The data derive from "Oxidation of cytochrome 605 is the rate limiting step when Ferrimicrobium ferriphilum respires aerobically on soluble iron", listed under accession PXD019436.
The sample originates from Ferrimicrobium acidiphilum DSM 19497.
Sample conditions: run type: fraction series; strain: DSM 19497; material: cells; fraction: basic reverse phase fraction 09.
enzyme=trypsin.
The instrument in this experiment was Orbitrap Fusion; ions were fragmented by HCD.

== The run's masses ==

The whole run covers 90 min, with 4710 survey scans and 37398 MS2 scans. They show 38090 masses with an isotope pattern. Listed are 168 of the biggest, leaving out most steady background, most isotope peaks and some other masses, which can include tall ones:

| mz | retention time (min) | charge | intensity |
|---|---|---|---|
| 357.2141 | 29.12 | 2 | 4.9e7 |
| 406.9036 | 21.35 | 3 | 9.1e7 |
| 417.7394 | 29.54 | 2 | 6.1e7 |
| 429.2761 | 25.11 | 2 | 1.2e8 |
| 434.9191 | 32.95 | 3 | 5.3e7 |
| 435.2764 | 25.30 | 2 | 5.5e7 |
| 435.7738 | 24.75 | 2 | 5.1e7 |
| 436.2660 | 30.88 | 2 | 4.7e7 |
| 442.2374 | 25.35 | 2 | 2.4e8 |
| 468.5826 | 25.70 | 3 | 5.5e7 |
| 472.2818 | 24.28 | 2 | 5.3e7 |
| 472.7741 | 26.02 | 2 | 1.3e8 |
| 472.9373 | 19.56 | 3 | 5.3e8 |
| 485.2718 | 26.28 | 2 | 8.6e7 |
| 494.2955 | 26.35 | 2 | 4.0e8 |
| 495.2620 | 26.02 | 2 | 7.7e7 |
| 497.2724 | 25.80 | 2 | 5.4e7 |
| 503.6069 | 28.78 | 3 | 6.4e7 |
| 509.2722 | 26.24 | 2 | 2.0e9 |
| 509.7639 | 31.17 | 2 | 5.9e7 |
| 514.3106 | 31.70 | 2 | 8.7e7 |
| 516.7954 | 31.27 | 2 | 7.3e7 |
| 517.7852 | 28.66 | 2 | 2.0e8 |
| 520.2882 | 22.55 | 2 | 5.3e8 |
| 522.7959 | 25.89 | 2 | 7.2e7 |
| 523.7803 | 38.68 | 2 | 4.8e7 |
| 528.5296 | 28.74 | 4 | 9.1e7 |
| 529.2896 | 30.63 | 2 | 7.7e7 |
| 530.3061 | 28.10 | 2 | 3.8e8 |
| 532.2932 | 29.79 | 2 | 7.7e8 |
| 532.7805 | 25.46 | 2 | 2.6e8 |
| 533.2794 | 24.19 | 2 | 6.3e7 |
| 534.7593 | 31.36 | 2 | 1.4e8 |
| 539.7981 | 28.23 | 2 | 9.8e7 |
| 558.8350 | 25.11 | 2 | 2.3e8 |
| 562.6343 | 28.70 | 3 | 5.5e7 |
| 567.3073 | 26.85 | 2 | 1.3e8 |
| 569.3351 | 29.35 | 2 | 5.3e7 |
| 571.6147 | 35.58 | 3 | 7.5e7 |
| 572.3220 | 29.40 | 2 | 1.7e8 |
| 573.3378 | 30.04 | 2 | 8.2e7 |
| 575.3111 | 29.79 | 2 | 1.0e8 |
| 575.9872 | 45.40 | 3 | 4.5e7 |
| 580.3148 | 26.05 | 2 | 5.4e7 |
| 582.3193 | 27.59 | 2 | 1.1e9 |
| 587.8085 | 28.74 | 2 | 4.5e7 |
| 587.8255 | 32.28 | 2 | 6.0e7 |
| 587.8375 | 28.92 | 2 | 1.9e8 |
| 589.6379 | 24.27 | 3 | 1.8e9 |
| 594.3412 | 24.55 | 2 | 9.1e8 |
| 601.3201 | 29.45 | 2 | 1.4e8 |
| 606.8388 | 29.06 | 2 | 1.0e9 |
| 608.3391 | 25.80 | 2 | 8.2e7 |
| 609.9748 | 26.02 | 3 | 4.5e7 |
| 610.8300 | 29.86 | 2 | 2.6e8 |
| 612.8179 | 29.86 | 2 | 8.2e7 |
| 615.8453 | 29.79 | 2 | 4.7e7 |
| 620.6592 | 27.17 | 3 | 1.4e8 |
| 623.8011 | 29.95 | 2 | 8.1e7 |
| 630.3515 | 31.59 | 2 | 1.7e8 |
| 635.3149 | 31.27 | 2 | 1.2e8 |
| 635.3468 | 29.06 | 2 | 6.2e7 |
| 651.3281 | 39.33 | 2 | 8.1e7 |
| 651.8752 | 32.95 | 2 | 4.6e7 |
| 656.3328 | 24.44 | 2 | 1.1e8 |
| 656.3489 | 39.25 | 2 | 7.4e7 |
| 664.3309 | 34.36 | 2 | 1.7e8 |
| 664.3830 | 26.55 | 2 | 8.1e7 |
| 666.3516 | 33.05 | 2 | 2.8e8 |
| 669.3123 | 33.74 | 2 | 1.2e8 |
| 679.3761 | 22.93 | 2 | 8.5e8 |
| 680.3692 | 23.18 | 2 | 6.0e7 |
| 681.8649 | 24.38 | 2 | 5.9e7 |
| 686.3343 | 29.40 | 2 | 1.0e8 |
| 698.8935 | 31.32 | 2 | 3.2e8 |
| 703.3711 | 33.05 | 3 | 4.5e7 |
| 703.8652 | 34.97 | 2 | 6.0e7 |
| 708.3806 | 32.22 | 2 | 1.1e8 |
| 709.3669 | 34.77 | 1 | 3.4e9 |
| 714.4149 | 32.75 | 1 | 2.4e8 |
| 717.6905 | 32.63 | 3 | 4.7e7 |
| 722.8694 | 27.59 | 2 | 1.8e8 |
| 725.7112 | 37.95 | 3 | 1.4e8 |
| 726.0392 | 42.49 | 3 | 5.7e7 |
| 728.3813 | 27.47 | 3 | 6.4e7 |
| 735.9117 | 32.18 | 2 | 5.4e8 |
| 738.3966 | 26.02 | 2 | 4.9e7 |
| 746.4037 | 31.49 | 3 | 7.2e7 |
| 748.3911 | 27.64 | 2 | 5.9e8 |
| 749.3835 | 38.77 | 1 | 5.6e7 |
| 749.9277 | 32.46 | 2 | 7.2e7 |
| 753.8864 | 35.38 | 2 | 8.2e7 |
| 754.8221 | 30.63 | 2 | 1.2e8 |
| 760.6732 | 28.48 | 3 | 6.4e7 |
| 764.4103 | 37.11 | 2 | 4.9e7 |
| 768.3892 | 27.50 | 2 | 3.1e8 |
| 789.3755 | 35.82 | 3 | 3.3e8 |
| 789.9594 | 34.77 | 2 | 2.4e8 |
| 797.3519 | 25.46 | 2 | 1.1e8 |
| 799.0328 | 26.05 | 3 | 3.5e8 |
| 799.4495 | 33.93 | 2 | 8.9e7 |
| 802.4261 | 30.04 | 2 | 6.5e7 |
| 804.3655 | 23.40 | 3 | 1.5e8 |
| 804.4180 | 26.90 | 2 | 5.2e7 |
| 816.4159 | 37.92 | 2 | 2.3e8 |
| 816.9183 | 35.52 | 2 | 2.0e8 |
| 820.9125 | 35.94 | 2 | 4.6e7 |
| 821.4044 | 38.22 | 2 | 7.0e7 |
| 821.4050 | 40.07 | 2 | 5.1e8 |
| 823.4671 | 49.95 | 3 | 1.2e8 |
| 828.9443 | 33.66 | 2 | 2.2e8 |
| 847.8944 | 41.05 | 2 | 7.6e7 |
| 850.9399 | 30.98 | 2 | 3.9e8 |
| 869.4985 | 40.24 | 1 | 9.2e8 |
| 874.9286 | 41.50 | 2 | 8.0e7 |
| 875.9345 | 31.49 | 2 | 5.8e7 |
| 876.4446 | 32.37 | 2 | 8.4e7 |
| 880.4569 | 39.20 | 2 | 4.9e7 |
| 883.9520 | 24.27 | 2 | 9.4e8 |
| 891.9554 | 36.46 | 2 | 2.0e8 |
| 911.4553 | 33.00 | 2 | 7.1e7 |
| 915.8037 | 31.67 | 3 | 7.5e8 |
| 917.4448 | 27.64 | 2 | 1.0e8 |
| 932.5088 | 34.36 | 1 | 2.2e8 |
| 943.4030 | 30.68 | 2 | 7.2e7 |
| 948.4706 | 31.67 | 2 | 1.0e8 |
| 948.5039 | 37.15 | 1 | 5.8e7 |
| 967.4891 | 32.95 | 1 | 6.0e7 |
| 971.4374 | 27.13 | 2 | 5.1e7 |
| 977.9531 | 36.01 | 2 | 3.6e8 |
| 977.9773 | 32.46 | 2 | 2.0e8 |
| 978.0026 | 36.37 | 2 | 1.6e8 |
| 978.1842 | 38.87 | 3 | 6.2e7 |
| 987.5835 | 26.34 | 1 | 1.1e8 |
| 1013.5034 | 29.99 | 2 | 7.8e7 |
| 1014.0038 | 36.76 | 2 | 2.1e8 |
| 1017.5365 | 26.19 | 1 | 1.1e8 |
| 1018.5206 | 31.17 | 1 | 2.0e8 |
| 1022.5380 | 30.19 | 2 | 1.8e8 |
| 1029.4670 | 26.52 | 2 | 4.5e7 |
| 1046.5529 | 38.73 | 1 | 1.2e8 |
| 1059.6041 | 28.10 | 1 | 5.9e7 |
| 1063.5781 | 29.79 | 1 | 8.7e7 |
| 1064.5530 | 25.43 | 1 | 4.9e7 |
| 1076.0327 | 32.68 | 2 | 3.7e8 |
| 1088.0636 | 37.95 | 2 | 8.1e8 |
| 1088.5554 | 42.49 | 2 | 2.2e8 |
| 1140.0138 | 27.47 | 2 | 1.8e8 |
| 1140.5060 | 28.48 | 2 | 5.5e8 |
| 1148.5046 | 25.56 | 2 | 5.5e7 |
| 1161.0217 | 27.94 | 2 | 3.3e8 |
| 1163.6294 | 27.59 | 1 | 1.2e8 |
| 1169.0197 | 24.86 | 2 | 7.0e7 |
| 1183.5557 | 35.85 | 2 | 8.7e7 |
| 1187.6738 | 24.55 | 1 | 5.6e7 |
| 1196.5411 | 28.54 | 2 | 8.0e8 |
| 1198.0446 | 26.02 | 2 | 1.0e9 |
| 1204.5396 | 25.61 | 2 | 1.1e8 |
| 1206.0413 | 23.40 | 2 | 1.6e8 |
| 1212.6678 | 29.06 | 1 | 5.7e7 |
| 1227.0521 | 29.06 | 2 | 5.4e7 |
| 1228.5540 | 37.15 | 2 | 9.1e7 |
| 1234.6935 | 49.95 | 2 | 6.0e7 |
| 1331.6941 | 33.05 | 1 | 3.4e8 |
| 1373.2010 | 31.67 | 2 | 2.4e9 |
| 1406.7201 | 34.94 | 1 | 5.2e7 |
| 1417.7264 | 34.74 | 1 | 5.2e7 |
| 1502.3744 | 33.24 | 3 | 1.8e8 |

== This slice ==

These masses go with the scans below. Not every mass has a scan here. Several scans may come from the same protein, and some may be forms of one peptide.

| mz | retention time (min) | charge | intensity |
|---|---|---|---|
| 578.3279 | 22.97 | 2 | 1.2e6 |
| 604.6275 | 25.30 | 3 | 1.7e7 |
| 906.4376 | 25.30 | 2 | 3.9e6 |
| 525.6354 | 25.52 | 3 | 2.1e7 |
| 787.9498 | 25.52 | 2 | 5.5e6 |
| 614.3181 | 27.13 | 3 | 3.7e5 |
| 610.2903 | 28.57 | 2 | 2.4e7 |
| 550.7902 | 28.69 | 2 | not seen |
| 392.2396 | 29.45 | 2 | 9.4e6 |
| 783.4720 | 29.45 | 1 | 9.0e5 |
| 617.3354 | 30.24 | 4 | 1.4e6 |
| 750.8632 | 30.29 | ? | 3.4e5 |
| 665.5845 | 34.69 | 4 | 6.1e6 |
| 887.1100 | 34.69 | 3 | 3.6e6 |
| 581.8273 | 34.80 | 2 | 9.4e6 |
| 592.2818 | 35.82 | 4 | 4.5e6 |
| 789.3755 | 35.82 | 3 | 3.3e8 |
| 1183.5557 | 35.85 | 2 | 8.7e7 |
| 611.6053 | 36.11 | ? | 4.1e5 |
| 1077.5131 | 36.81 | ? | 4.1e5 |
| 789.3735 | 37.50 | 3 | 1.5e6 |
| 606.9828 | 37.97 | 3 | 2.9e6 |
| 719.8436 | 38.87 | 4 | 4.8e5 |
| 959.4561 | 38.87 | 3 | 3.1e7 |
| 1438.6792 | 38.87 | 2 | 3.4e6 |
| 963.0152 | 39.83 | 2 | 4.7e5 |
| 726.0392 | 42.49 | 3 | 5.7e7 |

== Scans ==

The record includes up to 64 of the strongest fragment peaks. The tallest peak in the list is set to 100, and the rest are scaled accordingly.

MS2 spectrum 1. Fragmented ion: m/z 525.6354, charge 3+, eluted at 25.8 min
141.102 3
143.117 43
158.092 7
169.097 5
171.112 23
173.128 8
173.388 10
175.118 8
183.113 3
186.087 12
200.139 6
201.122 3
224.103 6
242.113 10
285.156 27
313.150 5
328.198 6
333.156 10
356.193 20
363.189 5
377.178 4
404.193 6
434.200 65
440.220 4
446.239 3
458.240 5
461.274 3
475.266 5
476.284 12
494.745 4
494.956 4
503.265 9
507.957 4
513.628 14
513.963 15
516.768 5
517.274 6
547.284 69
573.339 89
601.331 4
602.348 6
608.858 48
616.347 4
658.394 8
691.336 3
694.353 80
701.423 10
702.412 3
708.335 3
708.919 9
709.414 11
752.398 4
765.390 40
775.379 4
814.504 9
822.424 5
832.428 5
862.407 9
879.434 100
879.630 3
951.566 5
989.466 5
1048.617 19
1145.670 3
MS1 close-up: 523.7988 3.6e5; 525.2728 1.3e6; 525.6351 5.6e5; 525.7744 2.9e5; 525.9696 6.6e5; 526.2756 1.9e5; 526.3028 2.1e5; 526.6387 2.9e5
Candidate: GTTVAPPHLVVTTGPK (prob. 0.99)
Protein: Uncharacterized protein (FEAC_22360, A0A0D8FUV7)
Annotation: y11^2 at 573.34, y12^2 at 608.86, y10 at 1048.62, y9^2 at 476.28, b3-H2O at 242.11, y7 at 701.42, y8 at 814.50, y14^2 at 708.92, y13^2 at 658.39, y6 at 602.35, y9 at 951.57, y11 at 1145.67
Further peaks fit a co-eluting peptide: AVNAFLGSDR, 2+, precursor 525.27. Ions: b2 at 171.11, y1 at 175.12, b3 at 285.16, b4 at 356.19, y3 at 377.18, y4 at 434.20, b5 at 503.27, y5 at 547.28, b6 at 616.35, y6 at 694.35, y7 at 765.39, y8 at 879.43

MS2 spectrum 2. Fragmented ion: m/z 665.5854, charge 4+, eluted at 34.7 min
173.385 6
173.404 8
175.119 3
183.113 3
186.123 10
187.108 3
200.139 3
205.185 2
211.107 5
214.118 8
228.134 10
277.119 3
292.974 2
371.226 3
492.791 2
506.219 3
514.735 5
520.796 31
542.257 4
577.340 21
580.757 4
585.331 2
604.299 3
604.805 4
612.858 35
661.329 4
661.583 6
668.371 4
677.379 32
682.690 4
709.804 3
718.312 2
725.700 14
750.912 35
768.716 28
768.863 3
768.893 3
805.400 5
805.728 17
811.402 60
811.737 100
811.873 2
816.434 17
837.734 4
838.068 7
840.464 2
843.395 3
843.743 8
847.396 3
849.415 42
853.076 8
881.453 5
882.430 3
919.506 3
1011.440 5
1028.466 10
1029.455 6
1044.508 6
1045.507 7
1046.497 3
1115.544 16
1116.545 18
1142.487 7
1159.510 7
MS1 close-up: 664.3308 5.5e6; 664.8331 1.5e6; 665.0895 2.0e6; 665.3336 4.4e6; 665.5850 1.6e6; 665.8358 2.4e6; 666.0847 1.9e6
Candidate: LNQEEREEMFEALGIERPALER (prob. 0.99)
Protein: Ribosome-binding ATPase YchF (ychF, A0A0D8FXZ4)
Annotation: y20^3+i at 811.74, y20^3 at 811.40, y21^3 at 849.42, y11^2 at 612.86, y13^2 at 750.91, y12^2 at 677.38, y9^2 at 520.80, y19^3 at 768.72, y10^2 at 577.34, y14^2 at 816.43, y18^3 at 725.70, b2 at 228.13, b8 at 1028.47, b9 at 1159.51, b9-NH3 at 1142.49, precursor-NH3^4+i at 661.58, b8^2 at 514.74, b2-NH3 at 211.11, b8-NH3 at 1011.44, y12-H2O^2 at 668.37, y17^3 at 682.69, precursor-NH3^4 at 661.33, internal-FE at 277.12, b11-NH3^2 at 709.80, y6^2 at 371.23, a2 at 200.14, y1 at 175.12, b8-NH3^2 at 506.22, b11^2 at 718.31, y5 at 585.33

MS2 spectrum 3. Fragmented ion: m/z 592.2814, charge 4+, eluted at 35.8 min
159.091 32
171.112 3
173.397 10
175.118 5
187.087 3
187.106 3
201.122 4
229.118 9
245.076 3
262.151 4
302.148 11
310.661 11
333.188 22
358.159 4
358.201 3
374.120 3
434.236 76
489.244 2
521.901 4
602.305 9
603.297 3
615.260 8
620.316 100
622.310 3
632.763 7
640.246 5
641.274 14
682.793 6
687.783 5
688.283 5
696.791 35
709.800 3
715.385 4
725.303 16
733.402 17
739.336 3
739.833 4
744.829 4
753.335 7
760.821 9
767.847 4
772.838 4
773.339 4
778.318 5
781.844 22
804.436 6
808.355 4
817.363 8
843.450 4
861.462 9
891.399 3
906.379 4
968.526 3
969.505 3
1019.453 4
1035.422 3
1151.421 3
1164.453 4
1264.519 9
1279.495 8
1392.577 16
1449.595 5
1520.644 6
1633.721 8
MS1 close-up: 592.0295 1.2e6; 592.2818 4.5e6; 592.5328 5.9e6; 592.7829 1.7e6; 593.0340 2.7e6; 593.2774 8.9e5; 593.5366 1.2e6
Candidate: IDEEQYYHDAQLGALWTASR (prob. 0.99)
Protein: Cytochrome aa3 subunit 3 (FEAC_24980, A0A0D8FRA8)
Annotation: y5 at 620.32, y4 at 434.24, b11^2 at 696.79, imm. W at 159.09, y3 at 333.19, b13^2 at 781.84, y6 at 733.40, b11 at 1392.58, y5^2 at 310.66, y5-NH3^2 at 302.15, y5-H2O at 602.31, y8 at 861.46, b10 at 1264.52, b2 at 229.12, b5 at 615.26, b14^2 at 817.36, b14 at 1633.72, b12^2 at 753.34, b10^2 at 632.76, y7 at 804.44, b11-NH3^2 at 688.28, b6 at 778.32, y1 at 175.12, b11-H2O^2 at 687.78, y2 at 262.15, b13-NH3^2 at 773.34, y6-H2O at 715.39, a2 at 201.12, b14-H2O^2 at 808.36, b13-H2O^2 at 772.84, b12-NH3^2 at 744.83, y8-H2O at 843.45, b3 at 358.16, y5-NH3 at 603.30, internal-DE at 245.08, internal-LG at 171.11, y6-H2O^2 at 358.20, internal-DEE at 374.12

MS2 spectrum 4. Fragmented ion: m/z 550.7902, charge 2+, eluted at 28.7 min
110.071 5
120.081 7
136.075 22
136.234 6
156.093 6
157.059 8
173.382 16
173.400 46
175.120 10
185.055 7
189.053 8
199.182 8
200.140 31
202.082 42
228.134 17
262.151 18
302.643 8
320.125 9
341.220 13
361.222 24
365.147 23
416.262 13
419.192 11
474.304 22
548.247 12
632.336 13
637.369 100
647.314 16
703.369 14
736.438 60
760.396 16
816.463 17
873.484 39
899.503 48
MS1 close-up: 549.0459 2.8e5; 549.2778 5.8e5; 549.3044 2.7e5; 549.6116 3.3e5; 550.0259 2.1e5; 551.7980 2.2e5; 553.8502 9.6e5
Candidate: SNYVYLSVR (prob. 0.99)
Protein: Processive diacylglycerol beta-glucosyltransferase (ugtP, A0A0D8FUT6)
Annotation: y5 at 637.37, y6 at 736.44, y7 at 899.50, b2 at 202.08, y3 at 361.22, b3 at 365.15, imm. Y at 136.08, y4 at 474.30, y1 at 175.12, b2-NH3 at 185.06

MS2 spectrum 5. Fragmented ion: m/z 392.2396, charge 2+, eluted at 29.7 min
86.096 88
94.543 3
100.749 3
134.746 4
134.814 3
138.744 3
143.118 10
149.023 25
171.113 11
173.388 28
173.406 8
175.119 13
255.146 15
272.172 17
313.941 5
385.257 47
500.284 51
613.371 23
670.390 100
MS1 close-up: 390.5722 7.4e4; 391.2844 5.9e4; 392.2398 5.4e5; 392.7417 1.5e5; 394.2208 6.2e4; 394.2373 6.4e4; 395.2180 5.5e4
Candidate: LGIDLPR (prob. 0.99)
Protein: Phosphate acyltransferase (plsX, A0A0D8FVR4)
Annotation: y6 at 670.39, imm. L/I at 86.10, y4 at 500.28, y3 at 385.26, y5 at 613.37, y2 at 272.17, y2-NH3 at 255.15, y1 at 175.12, b2 at 171.11, a2 at 143.12

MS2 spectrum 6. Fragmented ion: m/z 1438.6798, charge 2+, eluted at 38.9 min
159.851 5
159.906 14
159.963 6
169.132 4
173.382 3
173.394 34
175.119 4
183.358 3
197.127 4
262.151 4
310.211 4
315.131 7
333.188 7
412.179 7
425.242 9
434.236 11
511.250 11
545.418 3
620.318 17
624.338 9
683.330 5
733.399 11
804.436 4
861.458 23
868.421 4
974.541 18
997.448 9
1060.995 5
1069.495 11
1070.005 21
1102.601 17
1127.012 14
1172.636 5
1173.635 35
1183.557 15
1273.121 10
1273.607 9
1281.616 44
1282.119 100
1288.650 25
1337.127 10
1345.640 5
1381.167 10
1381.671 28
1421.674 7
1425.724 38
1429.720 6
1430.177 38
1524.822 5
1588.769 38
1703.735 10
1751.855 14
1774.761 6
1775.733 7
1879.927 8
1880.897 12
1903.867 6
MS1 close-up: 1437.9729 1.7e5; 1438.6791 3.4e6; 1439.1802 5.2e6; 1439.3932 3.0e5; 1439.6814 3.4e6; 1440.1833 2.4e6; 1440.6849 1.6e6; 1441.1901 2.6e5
Relative to scan 3, this peptide measures about 510.25 Da heavier. Shared peaks include scan 3's y1, y2, y3, y4, y5, y6, y7 and y8. Shifted by that mass: scan 3's b10 to 1774.76 (b15 here).
Candidate: DAQPVIDEEQYYHDAQLGALWTASR (prob. 0.99)
Protein: Cytochrome aa3 subunit 3 (FEAC_24980, A0A0D8FRA8)
Annotation: y22^2+i at 1282.12, y22^2 at 1281.62, y13 at 1425.72, precursor-NH3^2 at 1430.18, y14 at 1588.77, y11 at 1173.64, y24^2+i at 1381.67, y12 at 1288.65, y8 at 861.46, y18^2+i at 1070.01, y9 at 974.54, y5 at 620.32, y10 at 1102.60, y20^2 at 1183.56, y19^2 at 1127.01, y15 at 1751.86, b5 at 511.25, y4 at 434.24, y6 at 733.40, y18^2 at 1069.50, b14 at 1703.74, y24^2 at 1381.17, y23-NH3^2 at 1337.13, internal-PVID at 425.24, b6 at 624.34, b9 at 997.45, y16 at 1879.93, b4 at 412.18, b3 at 315.13, y3 at 333.19, b15 at 1774.76, y23^2 at 1345.64, y18-NH3^2 at 1061.00, y2 at 262.15, internal-PVI at 310.21, y7 at 804.44, y1 at 175.12, internal-PV-CO at 169.13, internal-PV at 197.13

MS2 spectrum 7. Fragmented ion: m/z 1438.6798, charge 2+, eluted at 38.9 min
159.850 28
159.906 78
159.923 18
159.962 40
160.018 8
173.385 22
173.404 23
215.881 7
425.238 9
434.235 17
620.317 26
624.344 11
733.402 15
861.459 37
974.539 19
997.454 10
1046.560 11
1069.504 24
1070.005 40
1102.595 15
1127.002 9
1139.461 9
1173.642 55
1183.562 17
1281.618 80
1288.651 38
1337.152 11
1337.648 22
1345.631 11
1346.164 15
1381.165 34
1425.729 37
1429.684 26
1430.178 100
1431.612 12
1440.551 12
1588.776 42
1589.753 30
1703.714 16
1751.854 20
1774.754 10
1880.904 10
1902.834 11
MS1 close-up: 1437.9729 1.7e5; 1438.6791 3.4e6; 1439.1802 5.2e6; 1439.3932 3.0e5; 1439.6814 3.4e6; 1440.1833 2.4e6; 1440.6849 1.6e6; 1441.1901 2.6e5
Same precursor as scan 6 and at about the same time. Recurring here: that scan's y14, y15, y18^2, y19^2, y20^2, y22^2, y23^2 and y24^2.
Candidate: DAQPVIDEEQYYHDAQLGALWTASR (prob. 0.99)
Protein: Cytochrome aa3 subunit 3 (FEAC_24980, A0A0D8FRA8)
Annotation: precursor-NH3^2 at 1430.18, y22^2 at 1281.62, y11 at 1173.64, y14 at 1588.78, y18^2+i at 1070.01, y12 at 1288.65, y8 at 861.46, y13 at 1425.73, y24^2 at 1381.17, y5 at 620.32, precursor-H2O^2 at 1429.68, y18^2 at 1069.50, y23-NH3^2+i at 1337.65, y15 at 1751.85, y9 at 974.54, y4 at 434.24, y20^2 at 1183.56, b14 at 1703.71, y6 at 733.40, y10 at 1102.60, b16 at 1902.83, b6 at 624.34, y23^2 at 1345.63, y23-NH3^2 at 1337.15, b15 at 1774.75, b9 at 997.45, internal-PVID at 425.24, y19^2 at 1127.00

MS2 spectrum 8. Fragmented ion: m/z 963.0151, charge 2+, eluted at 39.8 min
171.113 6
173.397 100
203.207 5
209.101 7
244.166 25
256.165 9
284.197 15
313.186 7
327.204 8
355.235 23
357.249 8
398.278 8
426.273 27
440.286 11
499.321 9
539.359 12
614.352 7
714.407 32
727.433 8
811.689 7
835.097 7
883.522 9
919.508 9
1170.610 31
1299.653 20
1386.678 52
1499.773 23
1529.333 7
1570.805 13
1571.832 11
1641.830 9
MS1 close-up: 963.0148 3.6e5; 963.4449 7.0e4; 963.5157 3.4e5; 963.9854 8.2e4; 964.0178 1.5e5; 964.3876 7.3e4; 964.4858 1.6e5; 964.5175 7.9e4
Candidate: AVLAALSEGDDGVLDAALPK (prob. 0.99)
Protein: Phosphate acyltransferase (plsX, A0A0D8FVR4)
Annotation: y14 at 1386.68, y12 at 1170.61, b5 at 426.27, y2 at 244.17, b4 at 355.24, y15 at 1499.77, y13 at 1299.65, b3 at 284.20, y16 at 1570.81, b6 at 539.36, y17 at 1641.83, y5 at 499.32, internal-LAA at 256.17, y9 at 883.52, y7 at 727.43, y3 at 357.25, a5 at 398.28, y6 at 614.35, b2 at 171.11

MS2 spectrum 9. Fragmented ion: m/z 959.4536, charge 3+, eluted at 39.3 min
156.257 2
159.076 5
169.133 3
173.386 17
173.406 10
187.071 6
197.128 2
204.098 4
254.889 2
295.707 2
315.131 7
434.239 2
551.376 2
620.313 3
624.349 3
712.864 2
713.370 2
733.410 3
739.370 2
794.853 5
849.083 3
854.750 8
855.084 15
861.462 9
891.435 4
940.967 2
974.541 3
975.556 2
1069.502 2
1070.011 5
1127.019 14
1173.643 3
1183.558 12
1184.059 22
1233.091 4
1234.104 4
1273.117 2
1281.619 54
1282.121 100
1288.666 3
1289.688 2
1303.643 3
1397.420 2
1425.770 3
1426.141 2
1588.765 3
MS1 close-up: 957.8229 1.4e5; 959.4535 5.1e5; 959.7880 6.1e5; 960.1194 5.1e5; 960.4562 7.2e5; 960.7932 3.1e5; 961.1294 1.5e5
Same neutral mass as scan 6, in a different charge state and at about the same time. Recurring here: that scan's y8, y9, y11, y12, y18^2, y19^2, y20^2 and y22^2.
Candidate: DAQPVIDEEQYYHDAQLGALWTASR (prob. 0.99)
Protein: Cytochrome aa3 subunit 3 (FEAC_24980, A0A0D8FRA8)
Annotation: y22^2+i at 1282.12, y22^2 at 1281.62, y20^2+i at 1184.06, y22^3+i at 855.08, y19^2 at 1127.02, y20^2 at 1183.56, y8 at 861.46, y22^3 at 854.75, b3 at 315.13, b2 at 187.07, b13^2 at 794.85, a2 at 159.08, y18^2+i at 1070.01, y21^2 at 1233.09, y5 at 620.31, y9 at 974.54, y6 at 733.41, y12 at 1288.67, y11 at 1173.64, y22-NH3^2 at 1273.12, y4 at 434.24, y13^2 at 713.37, y18^2 at 1069.50, b7 at 739.37

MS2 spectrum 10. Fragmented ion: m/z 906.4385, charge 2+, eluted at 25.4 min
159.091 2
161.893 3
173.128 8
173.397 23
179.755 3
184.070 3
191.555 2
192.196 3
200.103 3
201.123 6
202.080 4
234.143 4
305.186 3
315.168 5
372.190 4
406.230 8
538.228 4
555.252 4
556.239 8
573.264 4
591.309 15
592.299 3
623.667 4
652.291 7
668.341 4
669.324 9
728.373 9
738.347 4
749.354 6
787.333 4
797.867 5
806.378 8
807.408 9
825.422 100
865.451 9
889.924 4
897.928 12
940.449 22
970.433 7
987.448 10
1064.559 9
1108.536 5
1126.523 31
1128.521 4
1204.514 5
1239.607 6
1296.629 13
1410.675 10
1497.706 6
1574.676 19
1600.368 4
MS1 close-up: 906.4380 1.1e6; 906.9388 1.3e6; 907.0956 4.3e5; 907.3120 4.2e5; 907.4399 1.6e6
Candidate: SLNSNGLWDPHGQTASK (prob. 0.99)
Protein: Cytochrome aa3 subunit 3 (FEAC_24980, A0A0D8FRA8)
Annotation: y8 at 825.42, y10 at 1126.52, y9 at 940.45, y6 at 591.31, y12 at 1296.63, precursor-NH3^2 at 897.93, b9 at 987.45, y13 at 1410.68, y8-H2O at 807.41, b7-NH3 at 669.32, y7 at 728.37, a2 at 173.13, b6-NH3 at 556.24, y4 at 406.23, y15^2 at 806.38, b9-NH3 at 970.43, y14 at 1497.71, b2 at 201.12, y14^2 at 749.35, y11 at 1239.61, b3 at 315.17, y15-NH3^2 at 797.87, b6-H2O at 555.25, b7-H2O at 668.34, y2 at 234.14, internal-SNGL at 372.19, b6 at 573.26, internal-NS at 202.08, y3 at 305.19, internal-NS-H2O at 184.07, imm. W at 159.09

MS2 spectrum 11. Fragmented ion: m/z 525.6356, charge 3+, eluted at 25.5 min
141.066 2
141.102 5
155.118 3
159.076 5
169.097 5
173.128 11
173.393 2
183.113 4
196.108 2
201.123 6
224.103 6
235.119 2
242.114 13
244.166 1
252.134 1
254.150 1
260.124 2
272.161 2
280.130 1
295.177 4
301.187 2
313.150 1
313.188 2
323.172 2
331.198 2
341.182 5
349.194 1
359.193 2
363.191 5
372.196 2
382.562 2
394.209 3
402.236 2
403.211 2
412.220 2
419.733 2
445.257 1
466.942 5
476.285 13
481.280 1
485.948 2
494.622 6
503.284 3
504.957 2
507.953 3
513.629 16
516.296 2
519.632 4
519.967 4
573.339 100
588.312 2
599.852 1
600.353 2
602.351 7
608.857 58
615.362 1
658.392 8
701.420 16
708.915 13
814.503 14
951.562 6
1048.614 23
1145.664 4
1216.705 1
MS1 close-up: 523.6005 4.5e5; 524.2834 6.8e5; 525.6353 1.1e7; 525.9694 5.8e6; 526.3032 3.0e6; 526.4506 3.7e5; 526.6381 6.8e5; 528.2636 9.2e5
Same precursor as scan 1 and at about the same time. Shared peaks include that scan's y9, y9^2, y10, y11, y11^2, y12^2, y13^2 and y14^2.
Candidate: GTTVAPPHLVVTTGPK (prob. 0.99)
Protein: Uncharacterized protein (FEAC_22360, A0A0D8FUV7)
Annotation: y11^2 at 573.34, y12^2 at 608.86, y10 at 1048.61, y7 at 701.42, y8 at 814.50, b3-H2O at 242.11, y14^2 at 708.92, y9^2 at 476.29, internal-TV-CO at 173.13, y13^2 at 658.39, y6 at 602.35, y9 at 951.56, internal-TV at 201.12, internal-AP-CO at 141.10, b4-H2O at 341.18, internal-AP at 169.10, b2 at 159.08, precursor-H2O^3+i at 519.97, internal-TV-H2O at 183.11, precursor-H2O^3 at 519.63, y11 at 1145.66, y5 at 503.28, y10-NH3^2 at 516.30, b5-H2O at 412.22, y4 at 402.24, b3 at 260.12, internal-PH at 235.12, y3 at 301.19, b4 at 359.19, b2-H2O at 141.07, b8-H2O^2 at 372.20, y12-H2O^2+i at 600.35, internal-APPH at 403.21, internal-TVA at 272.16, a4 at 331.20, y2 at 244.17, y12-H2O^2 at 599.85, internal-TVA-H2O at 254.15, internal-PPHL at 445.26, y12 at 1216.71

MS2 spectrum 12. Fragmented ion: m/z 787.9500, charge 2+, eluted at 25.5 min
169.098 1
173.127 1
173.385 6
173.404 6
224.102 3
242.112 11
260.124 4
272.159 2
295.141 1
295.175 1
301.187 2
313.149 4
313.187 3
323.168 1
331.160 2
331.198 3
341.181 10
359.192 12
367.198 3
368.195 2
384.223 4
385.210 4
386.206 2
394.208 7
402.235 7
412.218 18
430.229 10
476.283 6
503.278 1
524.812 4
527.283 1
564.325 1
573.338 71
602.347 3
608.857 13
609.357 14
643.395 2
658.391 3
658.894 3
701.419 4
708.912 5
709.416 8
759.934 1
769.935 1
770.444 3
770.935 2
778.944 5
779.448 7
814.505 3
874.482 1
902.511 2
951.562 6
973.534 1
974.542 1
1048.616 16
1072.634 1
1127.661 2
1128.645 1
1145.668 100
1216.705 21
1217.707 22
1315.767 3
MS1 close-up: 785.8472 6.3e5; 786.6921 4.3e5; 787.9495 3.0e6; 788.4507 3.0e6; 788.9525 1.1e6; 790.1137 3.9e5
Same neutral mass as scan 11, at another charge and at about the same time. Recurring here: scan 11's y9^2, y10, y11, y11^2, y12, y12^2, y13^2 and y14^2.
Candidate: GTTVAPPHLVVTTGPK (prob. 0.99)
Protein: Uncharacterized protein (FEAC_22360, A0A0D8FUV7)
Annotation: y11 at 1145.67, y11^2 at 573.34, y12+i at 1217.71, y12 at 1216.71, b5-H2O at 412.22, y10 at 1048.62, y12^2+i at 609.36, y12^2 at 608.86, b4 at 359.19, b3-H2O at 242.11, b4-H2O at 341.18, b5 at 430.23, y14^2+i at 709.42, y4 at 402.24, precursor-H2O^2+i at 779.45, y9 at 951.56, y9^2 at 476.28, precursor-H2O^2 at 778.94, y14^2 at 708.91, b3 at 260.12, y4-H2O at 384.22, y10^2 at 524.81, y4-NH3 at 385.21, y7 at 701.42, y13^2+i at 658.89, a4 at 331.20, y13^2 at 658.39, y13 at 1315.77, y6 at 602.35, y8 at 814.51, y3 at 301.19, internal-PPHLVV at 643.40, y11-H2O at 1127.66, internal-TVA at 272.16, b6 at 527.28, y11-NH3 at 1128.65, internal-AP at 169.10, y5 at 503.28, b9 at 874.48

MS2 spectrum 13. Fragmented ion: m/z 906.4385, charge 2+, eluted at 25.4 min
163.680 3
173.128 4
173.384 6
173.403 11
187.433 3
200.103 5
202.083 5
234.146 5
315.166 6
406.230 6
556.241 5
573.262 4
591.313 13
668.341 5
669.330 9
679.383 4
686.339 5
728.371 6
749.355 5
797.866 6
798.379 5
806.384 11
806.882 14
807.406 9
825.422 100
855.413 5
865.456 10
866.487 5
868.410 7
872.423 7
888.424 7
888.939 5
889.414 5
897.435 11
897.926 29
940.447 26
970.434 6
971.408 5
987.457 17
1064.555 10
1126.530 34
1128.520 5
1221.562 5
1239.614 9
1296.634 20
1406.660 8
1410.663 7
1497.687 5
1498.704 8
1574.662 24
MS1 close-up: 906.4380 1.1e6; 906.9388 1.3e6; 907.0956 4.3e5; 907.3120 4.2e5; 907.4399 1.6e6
Same precursor as scan 10 and at about the same time. The peaks in common include scan 10's y9, y10, y11, y12, y13, y14, y14^2 and y15^2.
Candidate: SLNSNGLWDPHGQTASK (prob. 0.99)
Protein: Cytochrome aa3 subunit 3 (FEAC_24980, A0A0D8FRA8)
Annotation: y8 at 825.42, y10 at 1126.53, precursor-NH3^2 at 897.93, y9 at 940.45, y12 at 1296.63, b9 at 987.46, y15^2+i at 806.88, y6 at 591.31, precursor-H2O^2 at 897.44, y15^2 at 806.38, y11 at 1239.61, b7-NH3 at 669.33, y8-H2O at 807.41, b13 at 1406.66, y13 at 1410.66, b8 at 872.42, y4 at 406.23, y7 at 728.37, y15-NH3^2 at 797.87, b9-NH3 at 970.43, b3 at 315.17, y2 at 234.15, b7 at 686.34, b11 at 1221.56, y14^2 at 749.36, y14 at 1497.69, internal-NS at 202.08, b7-H2O at 668.34, b6-NH3 at 556.24, b8-NH3 at 855.41, a2 at 173.13, b6 at 573.26

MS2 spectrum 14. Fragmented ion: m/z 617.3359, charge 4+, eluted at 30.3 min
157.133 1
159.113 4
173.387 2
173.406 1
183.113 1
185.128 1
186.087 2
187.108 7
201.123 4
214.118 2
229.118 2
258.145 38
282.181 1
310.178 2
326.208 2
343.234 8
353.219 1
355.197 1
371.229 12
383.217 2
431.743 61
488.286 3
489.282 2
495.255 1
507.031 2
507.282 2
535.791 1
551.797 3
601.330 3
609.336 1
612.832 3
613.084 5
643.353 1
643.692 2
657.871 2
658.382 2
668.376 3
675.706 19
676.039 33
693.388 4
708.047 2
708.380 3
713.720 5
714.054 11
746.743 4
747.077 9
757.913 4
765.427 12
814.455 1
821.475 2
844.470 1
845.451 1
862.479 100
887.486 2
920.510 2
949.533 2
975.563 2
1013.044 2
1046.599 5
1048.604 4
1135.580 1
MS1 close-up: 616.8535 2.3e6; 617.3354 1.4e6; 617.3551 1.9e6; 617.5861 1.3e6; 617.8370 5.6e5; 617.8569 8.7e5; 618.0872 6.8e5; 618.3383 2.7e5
Candidate: not identified

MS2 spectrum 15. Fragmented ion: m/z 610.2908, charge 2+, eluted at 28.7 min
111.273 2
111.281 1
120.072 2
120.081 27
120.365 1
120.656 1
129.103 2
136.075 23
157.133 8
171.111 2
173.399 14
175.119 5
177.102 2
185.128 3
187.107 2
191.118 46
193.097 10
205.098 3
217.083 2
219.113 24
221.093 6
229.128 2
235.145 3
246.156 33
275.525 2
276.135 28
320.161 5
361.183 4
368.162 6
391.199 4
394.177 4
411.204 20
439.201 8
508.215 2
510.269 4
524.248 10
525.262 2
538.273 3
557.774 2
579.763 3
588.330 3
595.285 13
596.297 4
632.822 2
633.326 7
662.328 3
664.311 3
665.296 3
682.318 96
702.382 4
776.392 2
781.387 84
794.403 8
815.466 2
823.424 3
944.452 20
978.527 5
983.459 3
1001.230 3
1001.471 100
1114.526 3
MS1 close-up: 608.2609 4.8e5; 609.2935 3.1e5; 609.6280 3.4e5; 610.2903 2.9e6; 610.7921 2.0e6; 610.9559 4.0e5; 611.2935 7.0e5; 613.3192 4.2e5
Candidate: AFGYVSAYDAR (prob. 0.99)
Protein: Bifunctional purine biosynthesis protein PurH (purH, A0A0D8FSY9)
Annotation: y9 at 1001.47, y6 at 682.32, y7 at 781.39, a2 at 191.12, y2 at 246.16, b3 at 276.14, imm. F at 120.08, b2 at 219.11, imm. Y at 136.08, a4 at 411.20, y8 at 944.45, y5 at 595.29, y4 at 524.25, internal-GY-CO at 193.10, b4 at 439.20, internal-FGY at 368.16, internal-GY at 221.09, y1 at 175.12, internal-GYV at 320.16, y7^2 at 391.20, y3 at 361.18, internal-FG at 205.10, y6-H2O at 664.31, y9-H2O at 983.46, b5 at 538.27, y6-NH3 at 665.30, internal-VS at 187.11, y2-NH3 at 229.13, internal-FG-CO at 177.10
Further peaks fit a co-eluting peptide: LEYLNPSGSIK, 2+, precursor 610.83. Ions: b5 at 633.33, y7 at 702.38, y8 at 815.47, y9 at 978.53

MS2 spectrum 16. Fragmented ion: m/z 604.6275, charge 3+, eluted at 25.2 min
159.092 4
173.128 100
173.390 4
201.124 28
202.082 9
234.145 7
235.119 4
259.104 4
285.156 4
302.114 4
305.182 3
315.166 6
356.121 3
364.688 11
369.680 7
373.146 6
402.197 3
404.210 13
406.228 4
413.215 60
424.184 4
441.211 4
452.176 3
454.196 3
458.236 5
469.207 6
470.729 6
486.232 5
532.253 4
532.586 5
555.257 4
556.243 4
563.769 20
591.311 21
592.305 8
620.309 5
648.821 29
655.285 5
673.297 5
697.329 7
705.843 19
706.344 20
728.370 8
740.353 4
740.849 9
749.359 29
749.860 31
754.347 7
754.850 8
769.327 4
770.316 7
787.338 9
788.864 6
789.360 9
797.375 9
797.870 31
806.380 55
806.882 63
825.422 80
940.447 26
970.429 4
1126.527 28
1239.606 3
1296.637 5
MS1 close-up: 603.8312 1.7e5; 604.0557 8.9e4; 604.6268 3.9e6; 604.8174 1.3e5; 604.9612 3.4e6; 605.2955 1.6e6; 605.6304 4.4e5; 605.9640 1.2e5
Same neutral mass as scan 10, at another charge and at about the same time. The peaks in common include scan 10's y7, y8, y9, y10, y11, y12, y14^2 and y15^2.
Candidate: SLNSNGLWDPHGQTASK (prob. 0.99)
Protein: Cytochrome aa3 subunit 3 (FEAC_24980, A0A0D8FRA8)
Annotation: a2 at 173.13, y8 at 825.42, y15^2+i at 806.88, y8^2 at 413.22, y15^2 at 806.38, y15-NH3^2 at 797.87, y14^2+i at 749.86, y14^2 at 749.36, y12^2 at 648.82, b2 at 201.12, y10 at 1126.53, y9 at 940.45, y6 at 591.31, y13^2+i at 706.34, y10^2 at 563.77, y13^2 at 705.84, y8-H2O^2 at 404.21, y7^2 at 364.69, y15-H2O^2 at 797.38, y14-NH3^2 at 740.85, internal-NS at 202.08, b14^2+i at 754.85, y7 at 728.37, b14^2 at 754.35, y2 at 234.15, y13-NH3^2 at 697.33, y9^2 at 470.73, internal-NSNG at 373.15, b3 at 315.17, y11^2 at 620.31, y12 at 1296.64, internal-NGL at 285.16, internal-WD at 302.11, y14-H2O^2 at 740.35, internal-SNG at 259.10, imm. W at 159.09, y4 at 406.23, b6-H2O at 555.26, b9-NH3 at 970.43, internal-PH at 235.12, y3 at 305.18, b4 at 402.20, y11 at 1239.61

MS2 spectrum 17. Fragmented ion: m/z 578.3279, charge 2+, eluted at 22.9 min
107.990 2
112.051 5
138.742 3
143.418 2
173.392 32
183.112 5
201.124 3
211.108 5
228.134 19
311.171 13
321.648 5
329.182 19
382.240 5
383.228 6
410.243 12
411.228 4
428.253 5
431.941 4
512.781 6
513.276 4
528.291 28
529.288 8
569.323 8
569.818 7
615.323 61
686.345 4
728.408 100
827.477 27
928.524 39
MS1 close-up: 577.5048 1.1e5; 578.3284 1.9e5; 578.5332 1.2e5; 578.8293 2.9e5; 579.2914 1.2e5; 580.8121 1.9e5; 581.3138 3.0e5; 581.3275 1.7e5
Candidate: LNTVLSPQQR (prob. 0.99)
Protein: 2-phospho-L-lactate guanylyltransferase (cofC, A0A0D8FYK8)
Annotation: y6 at 728.41, y5 at 615.32, y8 at 928.52, y4 at 528.29, y7 at 827.48, b2 at 228.13, b3 at 329.18, b3-H2O at 311.17, b4-H2O at 410.24, precursor-H2O^2 at 569.32, precursor-NH3^2 at 569.82, y9-H2O^2 at 512.78, internal-TV-H2O at 183.11, b2-NH3 at 211.11, b4 at 428.25, y9-NH3^2 at 513.28, b4-NH3 at 411.23, internal-TV at 201.12

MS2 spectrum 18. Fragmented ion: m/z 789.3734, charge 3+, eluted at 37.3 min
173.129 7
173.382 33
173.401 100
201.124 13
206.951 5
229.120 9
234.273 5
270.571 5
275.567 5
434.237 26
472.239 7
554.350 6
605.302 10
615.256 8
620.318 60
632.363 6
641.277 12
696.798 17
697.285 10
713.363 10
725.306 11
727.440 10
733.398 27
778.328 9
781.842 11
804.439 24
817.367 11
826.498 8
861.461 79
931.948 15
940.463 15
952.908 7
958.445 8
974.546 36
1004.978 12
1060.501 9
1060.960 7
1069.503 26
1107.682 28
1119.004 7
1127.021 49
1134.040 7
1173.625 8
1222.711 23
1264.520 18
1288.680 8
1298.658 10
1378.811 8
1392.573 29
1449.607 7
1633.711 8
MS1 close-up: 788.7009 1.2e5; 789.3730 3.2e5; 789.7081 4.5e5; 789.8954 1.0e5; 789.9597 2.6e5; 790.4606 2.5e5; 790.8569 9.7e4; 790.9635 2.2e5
The same neutral mass as scan 3, in a different charge state. The peaks in common include scan 3's b13^2, b14, b14^2, y4, y5, y6, y7 and y8.
Candidate: IDEEQYYHDAQLGALWTASR (prob. 0.99)
Protein: Cytochrome aa3 subunit 3 (FEAC_24980, A0A0D8FRA8)
Annotation: y8 at 861.46, y5 at 620.32, y19^2 at 1127.02, y9 at 974.55, b11 at 1392.57, y6 at 733.40, y18^2 at 1069.50, y4 at 434.24, y7 at 804.44, b10 at 1264.52, b11^2 at 696.80, y16-NH3^2 at 931.95, y16^2 at 940.46, a2 at 201.12, y17^2 at 1004.98, b14^2 at 817.37, b13^2 at 781.84, y13^2 at 713.36, y18-H2O^2 at 1060.50, b6 at 778.33, b2 at 229.12, b14 at 1633.71, b5 at 615.26, y12 at 1288.68, b16-NH3^2 at 958.45, y11 at 1173.63

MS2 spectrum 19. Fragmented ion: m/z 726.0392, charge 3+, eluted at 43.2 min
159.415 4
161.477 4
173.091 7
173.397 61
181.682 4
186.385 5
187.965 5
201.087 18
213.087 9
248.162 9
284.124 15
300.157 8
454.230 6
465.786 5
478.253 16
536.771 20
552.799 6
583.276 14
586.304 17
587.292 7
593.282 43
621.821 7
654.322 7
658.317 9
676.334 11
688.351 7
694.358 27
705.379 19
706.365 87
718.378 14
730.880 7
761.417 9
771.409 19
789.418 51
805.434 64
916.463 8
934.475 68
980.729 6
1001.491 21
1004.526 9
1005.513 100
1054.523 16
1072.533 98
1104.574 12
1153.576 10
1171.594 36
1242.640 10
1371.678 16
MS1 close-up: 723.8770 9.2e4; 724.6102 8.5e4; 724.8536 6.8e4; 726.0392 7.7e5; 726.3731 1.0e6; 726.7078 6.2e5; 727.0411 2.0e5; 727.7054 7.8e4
Candidate: none found

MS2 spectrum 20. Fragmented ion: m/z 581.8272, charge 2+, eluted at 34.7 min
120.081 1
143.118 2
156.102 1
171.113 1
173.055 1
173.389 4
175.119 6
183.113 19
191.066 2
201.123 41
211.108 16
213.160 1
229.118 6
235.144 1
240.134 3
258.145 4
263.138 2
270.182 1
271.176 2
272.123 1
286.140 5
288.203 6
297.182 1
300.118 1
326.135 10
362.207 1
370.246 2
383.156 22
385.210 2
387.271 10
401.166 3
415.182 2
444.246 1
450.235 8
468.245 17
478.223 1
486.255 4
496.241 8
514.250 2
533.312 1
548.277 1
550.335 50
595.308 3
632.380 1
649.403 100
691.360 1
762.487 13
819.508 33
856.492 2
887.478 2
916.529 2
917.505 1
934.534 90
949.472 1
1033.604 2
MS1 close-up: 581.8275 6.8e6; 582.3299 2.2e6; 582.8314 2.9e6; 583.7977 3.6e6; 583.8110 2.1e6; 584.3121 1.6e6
Candidate: EVDGIVYVLR (prob. 0.99)
Protein: Ribosome-binding ATPase YchF (ychF, A0A0D8FXZ4)
Annotation: y5 at 649.40, y8 at 934.53, y4 at 550.34, a2 at 201.12, y7 at 819.51, b4-H2O at 383.16, b2-H2O at 211.11, y6 at 762.49, y3 at 387.27, b3-H2O at 326.14, b5-H2O at 496.24, y1 at 175.12, y2 at 288.20, b2 at 229.12, internal-DGI at 286.14, a5 at 486.26, b4 at 401.17, b6-H2O at 595.31, internal-VY at 263.14, b5 at 514.25, y2-NH3 at 271.18, internal-GI-CO at 143.12, internal-VDGI at 385.21, y8-H2O at 916.53, y3-NH3 at 370.25, y9 at 1033.60, y4-NH3 at 533.31, y8-NH3 at 917.51, internal-VYV at 362.21, internal-VDG at 272.12, internal-DG at 173.06, y5-NH3 at 632.38, internal-GI at 171.11, internal-VY-CO at 235.14, internal-IV at 213.16, internal-GIV at 270.18

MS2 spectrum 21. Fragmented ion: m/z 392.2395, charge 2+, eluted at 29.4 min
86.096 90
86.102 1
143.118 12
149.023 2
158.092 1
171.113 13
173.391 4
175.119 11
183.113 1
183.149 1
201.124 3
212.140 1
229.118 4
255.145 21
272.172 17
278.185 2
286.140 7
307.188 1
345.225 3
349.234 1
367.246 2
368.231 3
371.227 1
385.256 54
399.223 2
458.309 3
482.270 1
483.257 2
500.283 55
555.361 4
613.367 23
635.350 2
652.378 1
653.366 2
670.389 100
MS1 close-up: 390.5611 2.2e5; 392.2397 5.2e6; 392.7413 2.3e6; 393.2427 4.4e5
Same precursor as scan 5 and at about the same time. Shared peaks include scan 5's b2, y1, y2, y3, y4, y5 and y6.
Candidate: LGIDLPR (prob. 0.99)
Protein: Phosphate acyltransferase (plsX, A0A0D8FVR4)
Annotation: y6 at 670.39, imm. L/I at 86.10, y4 at 500.28, y3 at 385.26, y5 at 613.37, y2-NH3 at 255.15, y2 at 272.17, b2 at 171.11, a2 at 143.12, y1 at 175.12, internal-GID at 286.14, internal-ID at 229.12, internal-ID-CO at 201.12, y3-NH3 at 368.23, y4-NH3 at 483.26, b4 at 399.22, y6-NH3 at 653.37, y3-H2O at 367.25, y5^2 at 307.19, y1-NH3 at 158.09, y6-H2O at 652.38, a4 at 371.23, y4-H2O at 482.27

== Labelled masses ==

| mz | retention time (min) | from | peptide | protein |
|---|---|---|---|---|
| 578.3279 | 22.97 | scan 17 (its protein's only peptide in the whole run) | LNTVLSPQQR | cofC (rests on one peptide) |
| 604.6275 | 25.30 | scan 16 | SLNSNGLWDPHGQTASK | Cytochrome aa3 subunit 3 (A0A0D8FRA8) |
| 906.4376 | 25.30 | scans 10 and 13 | SLNSNGLWDPHGQTASK | Cytochrome aa3 subunit 3 (A0A0D8FRA8) |
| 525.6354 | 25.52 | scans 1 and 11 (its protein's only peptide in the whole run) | GTTVAPPHLVVTTGPK | Uncharacterized protein (A0A0D8FUV7) (rests on one peptide) |
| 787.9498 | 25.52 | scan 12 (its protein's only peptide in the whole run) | GTTVAPPHLVVTTGPK | Uncharacterized protein (A0A0D8FUV7) (rests on one peptide) |
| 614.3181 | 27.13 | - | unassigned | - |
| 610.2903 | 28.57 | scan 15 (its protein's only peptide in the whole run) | AFGYVSAYDAR | purH (rests on one peptide) |
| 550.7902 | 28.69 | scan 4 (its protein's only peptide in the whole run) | SNYVYLSVR | ugtP (rests on one peptide) |
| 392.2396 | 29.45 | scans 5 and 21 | LGIDLPR | plsX |
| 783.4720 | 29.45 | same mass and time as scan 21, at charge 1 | LGIDLPR | plsX |
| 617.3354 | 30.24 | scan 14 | unassigned | - |
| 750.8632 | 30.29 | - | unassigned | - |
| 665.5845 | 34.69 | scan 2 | LNQEEREEMFEALGIERPALER | ychF |
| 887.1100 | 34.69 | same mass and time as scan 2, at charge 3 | LNQEEREEMFEALGIERPALER | ychF |
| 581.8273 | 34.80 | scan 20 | EVDGIVYVLR | ychF |
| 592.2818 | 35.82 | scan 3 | IDEEQYYHDAQLGALWTASR | Cytochrome aa3 subunit 3 (A0A0D8FRA8) |
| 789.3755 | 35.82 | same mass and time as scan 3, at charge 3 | IDEEQYYHDAQLGALWTASR | Cytochrome aa3 subunit 3 (A0A0D8FRA8) |
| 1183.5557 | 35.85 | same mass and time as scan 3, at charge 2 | IDEEQYYHDAQLGALWTASR | Cytochrome aa3 subunit 3 (A0A0D8FRA8) |
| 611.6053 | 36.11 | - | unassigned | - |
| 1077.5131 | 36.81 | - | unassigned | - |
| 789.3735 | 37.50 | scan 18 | IDEEQYYHDAQLGALWTASR | Cytochrome aa3 subunit 3 (A0A0D8FRA8) |
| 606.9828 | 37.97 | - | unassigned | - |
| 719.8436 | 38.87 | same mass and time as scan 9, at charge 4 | DAQPVIDEEQYYHDAQLGALWTASR | Cytochrome aa3 subunit 3 (A0A0D8FRA8) |
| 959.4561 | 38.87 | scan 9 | DAQPVIDEEQYYHDAQLGALWTASR | Cytochrome aa3 subunit 3 (A0A0D8FRA8) |
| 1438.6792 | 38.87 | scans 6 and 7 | DAQPVIDEEQYYHDAQLGALWTASR | Cytochrome aa3 subunit 3 (A0A0D8FRA8) |
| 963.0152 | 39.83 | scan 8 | AVLAALSEGDDGVLDAALPK | plsX |
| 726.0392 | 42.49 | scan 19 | unassigned | - |

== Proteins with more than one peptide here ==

- Scans 2 and 20: 2 peptides of Ribosome-binding ATPase YchF (ychF, A0A0D8FXZ4). These scans cover residues 95-104 and 242-263 of its 358 residues.
- Scans 3, 6, 7, 9, 10, 13, 16 and 18: 3 peptides of Cytochrome aa3 subunit 3 (FEAC_24980, A0A0D8FRA8). These scans cover residues 9-33 and 55-71 of its 219 residues.
- Scans 5, 8 and 21: 2 peptides of Phosphate acyltransferase (plsX, A0A0D8FVR4). These scans cover residues 164-170 and 243-262 of its 327 residues.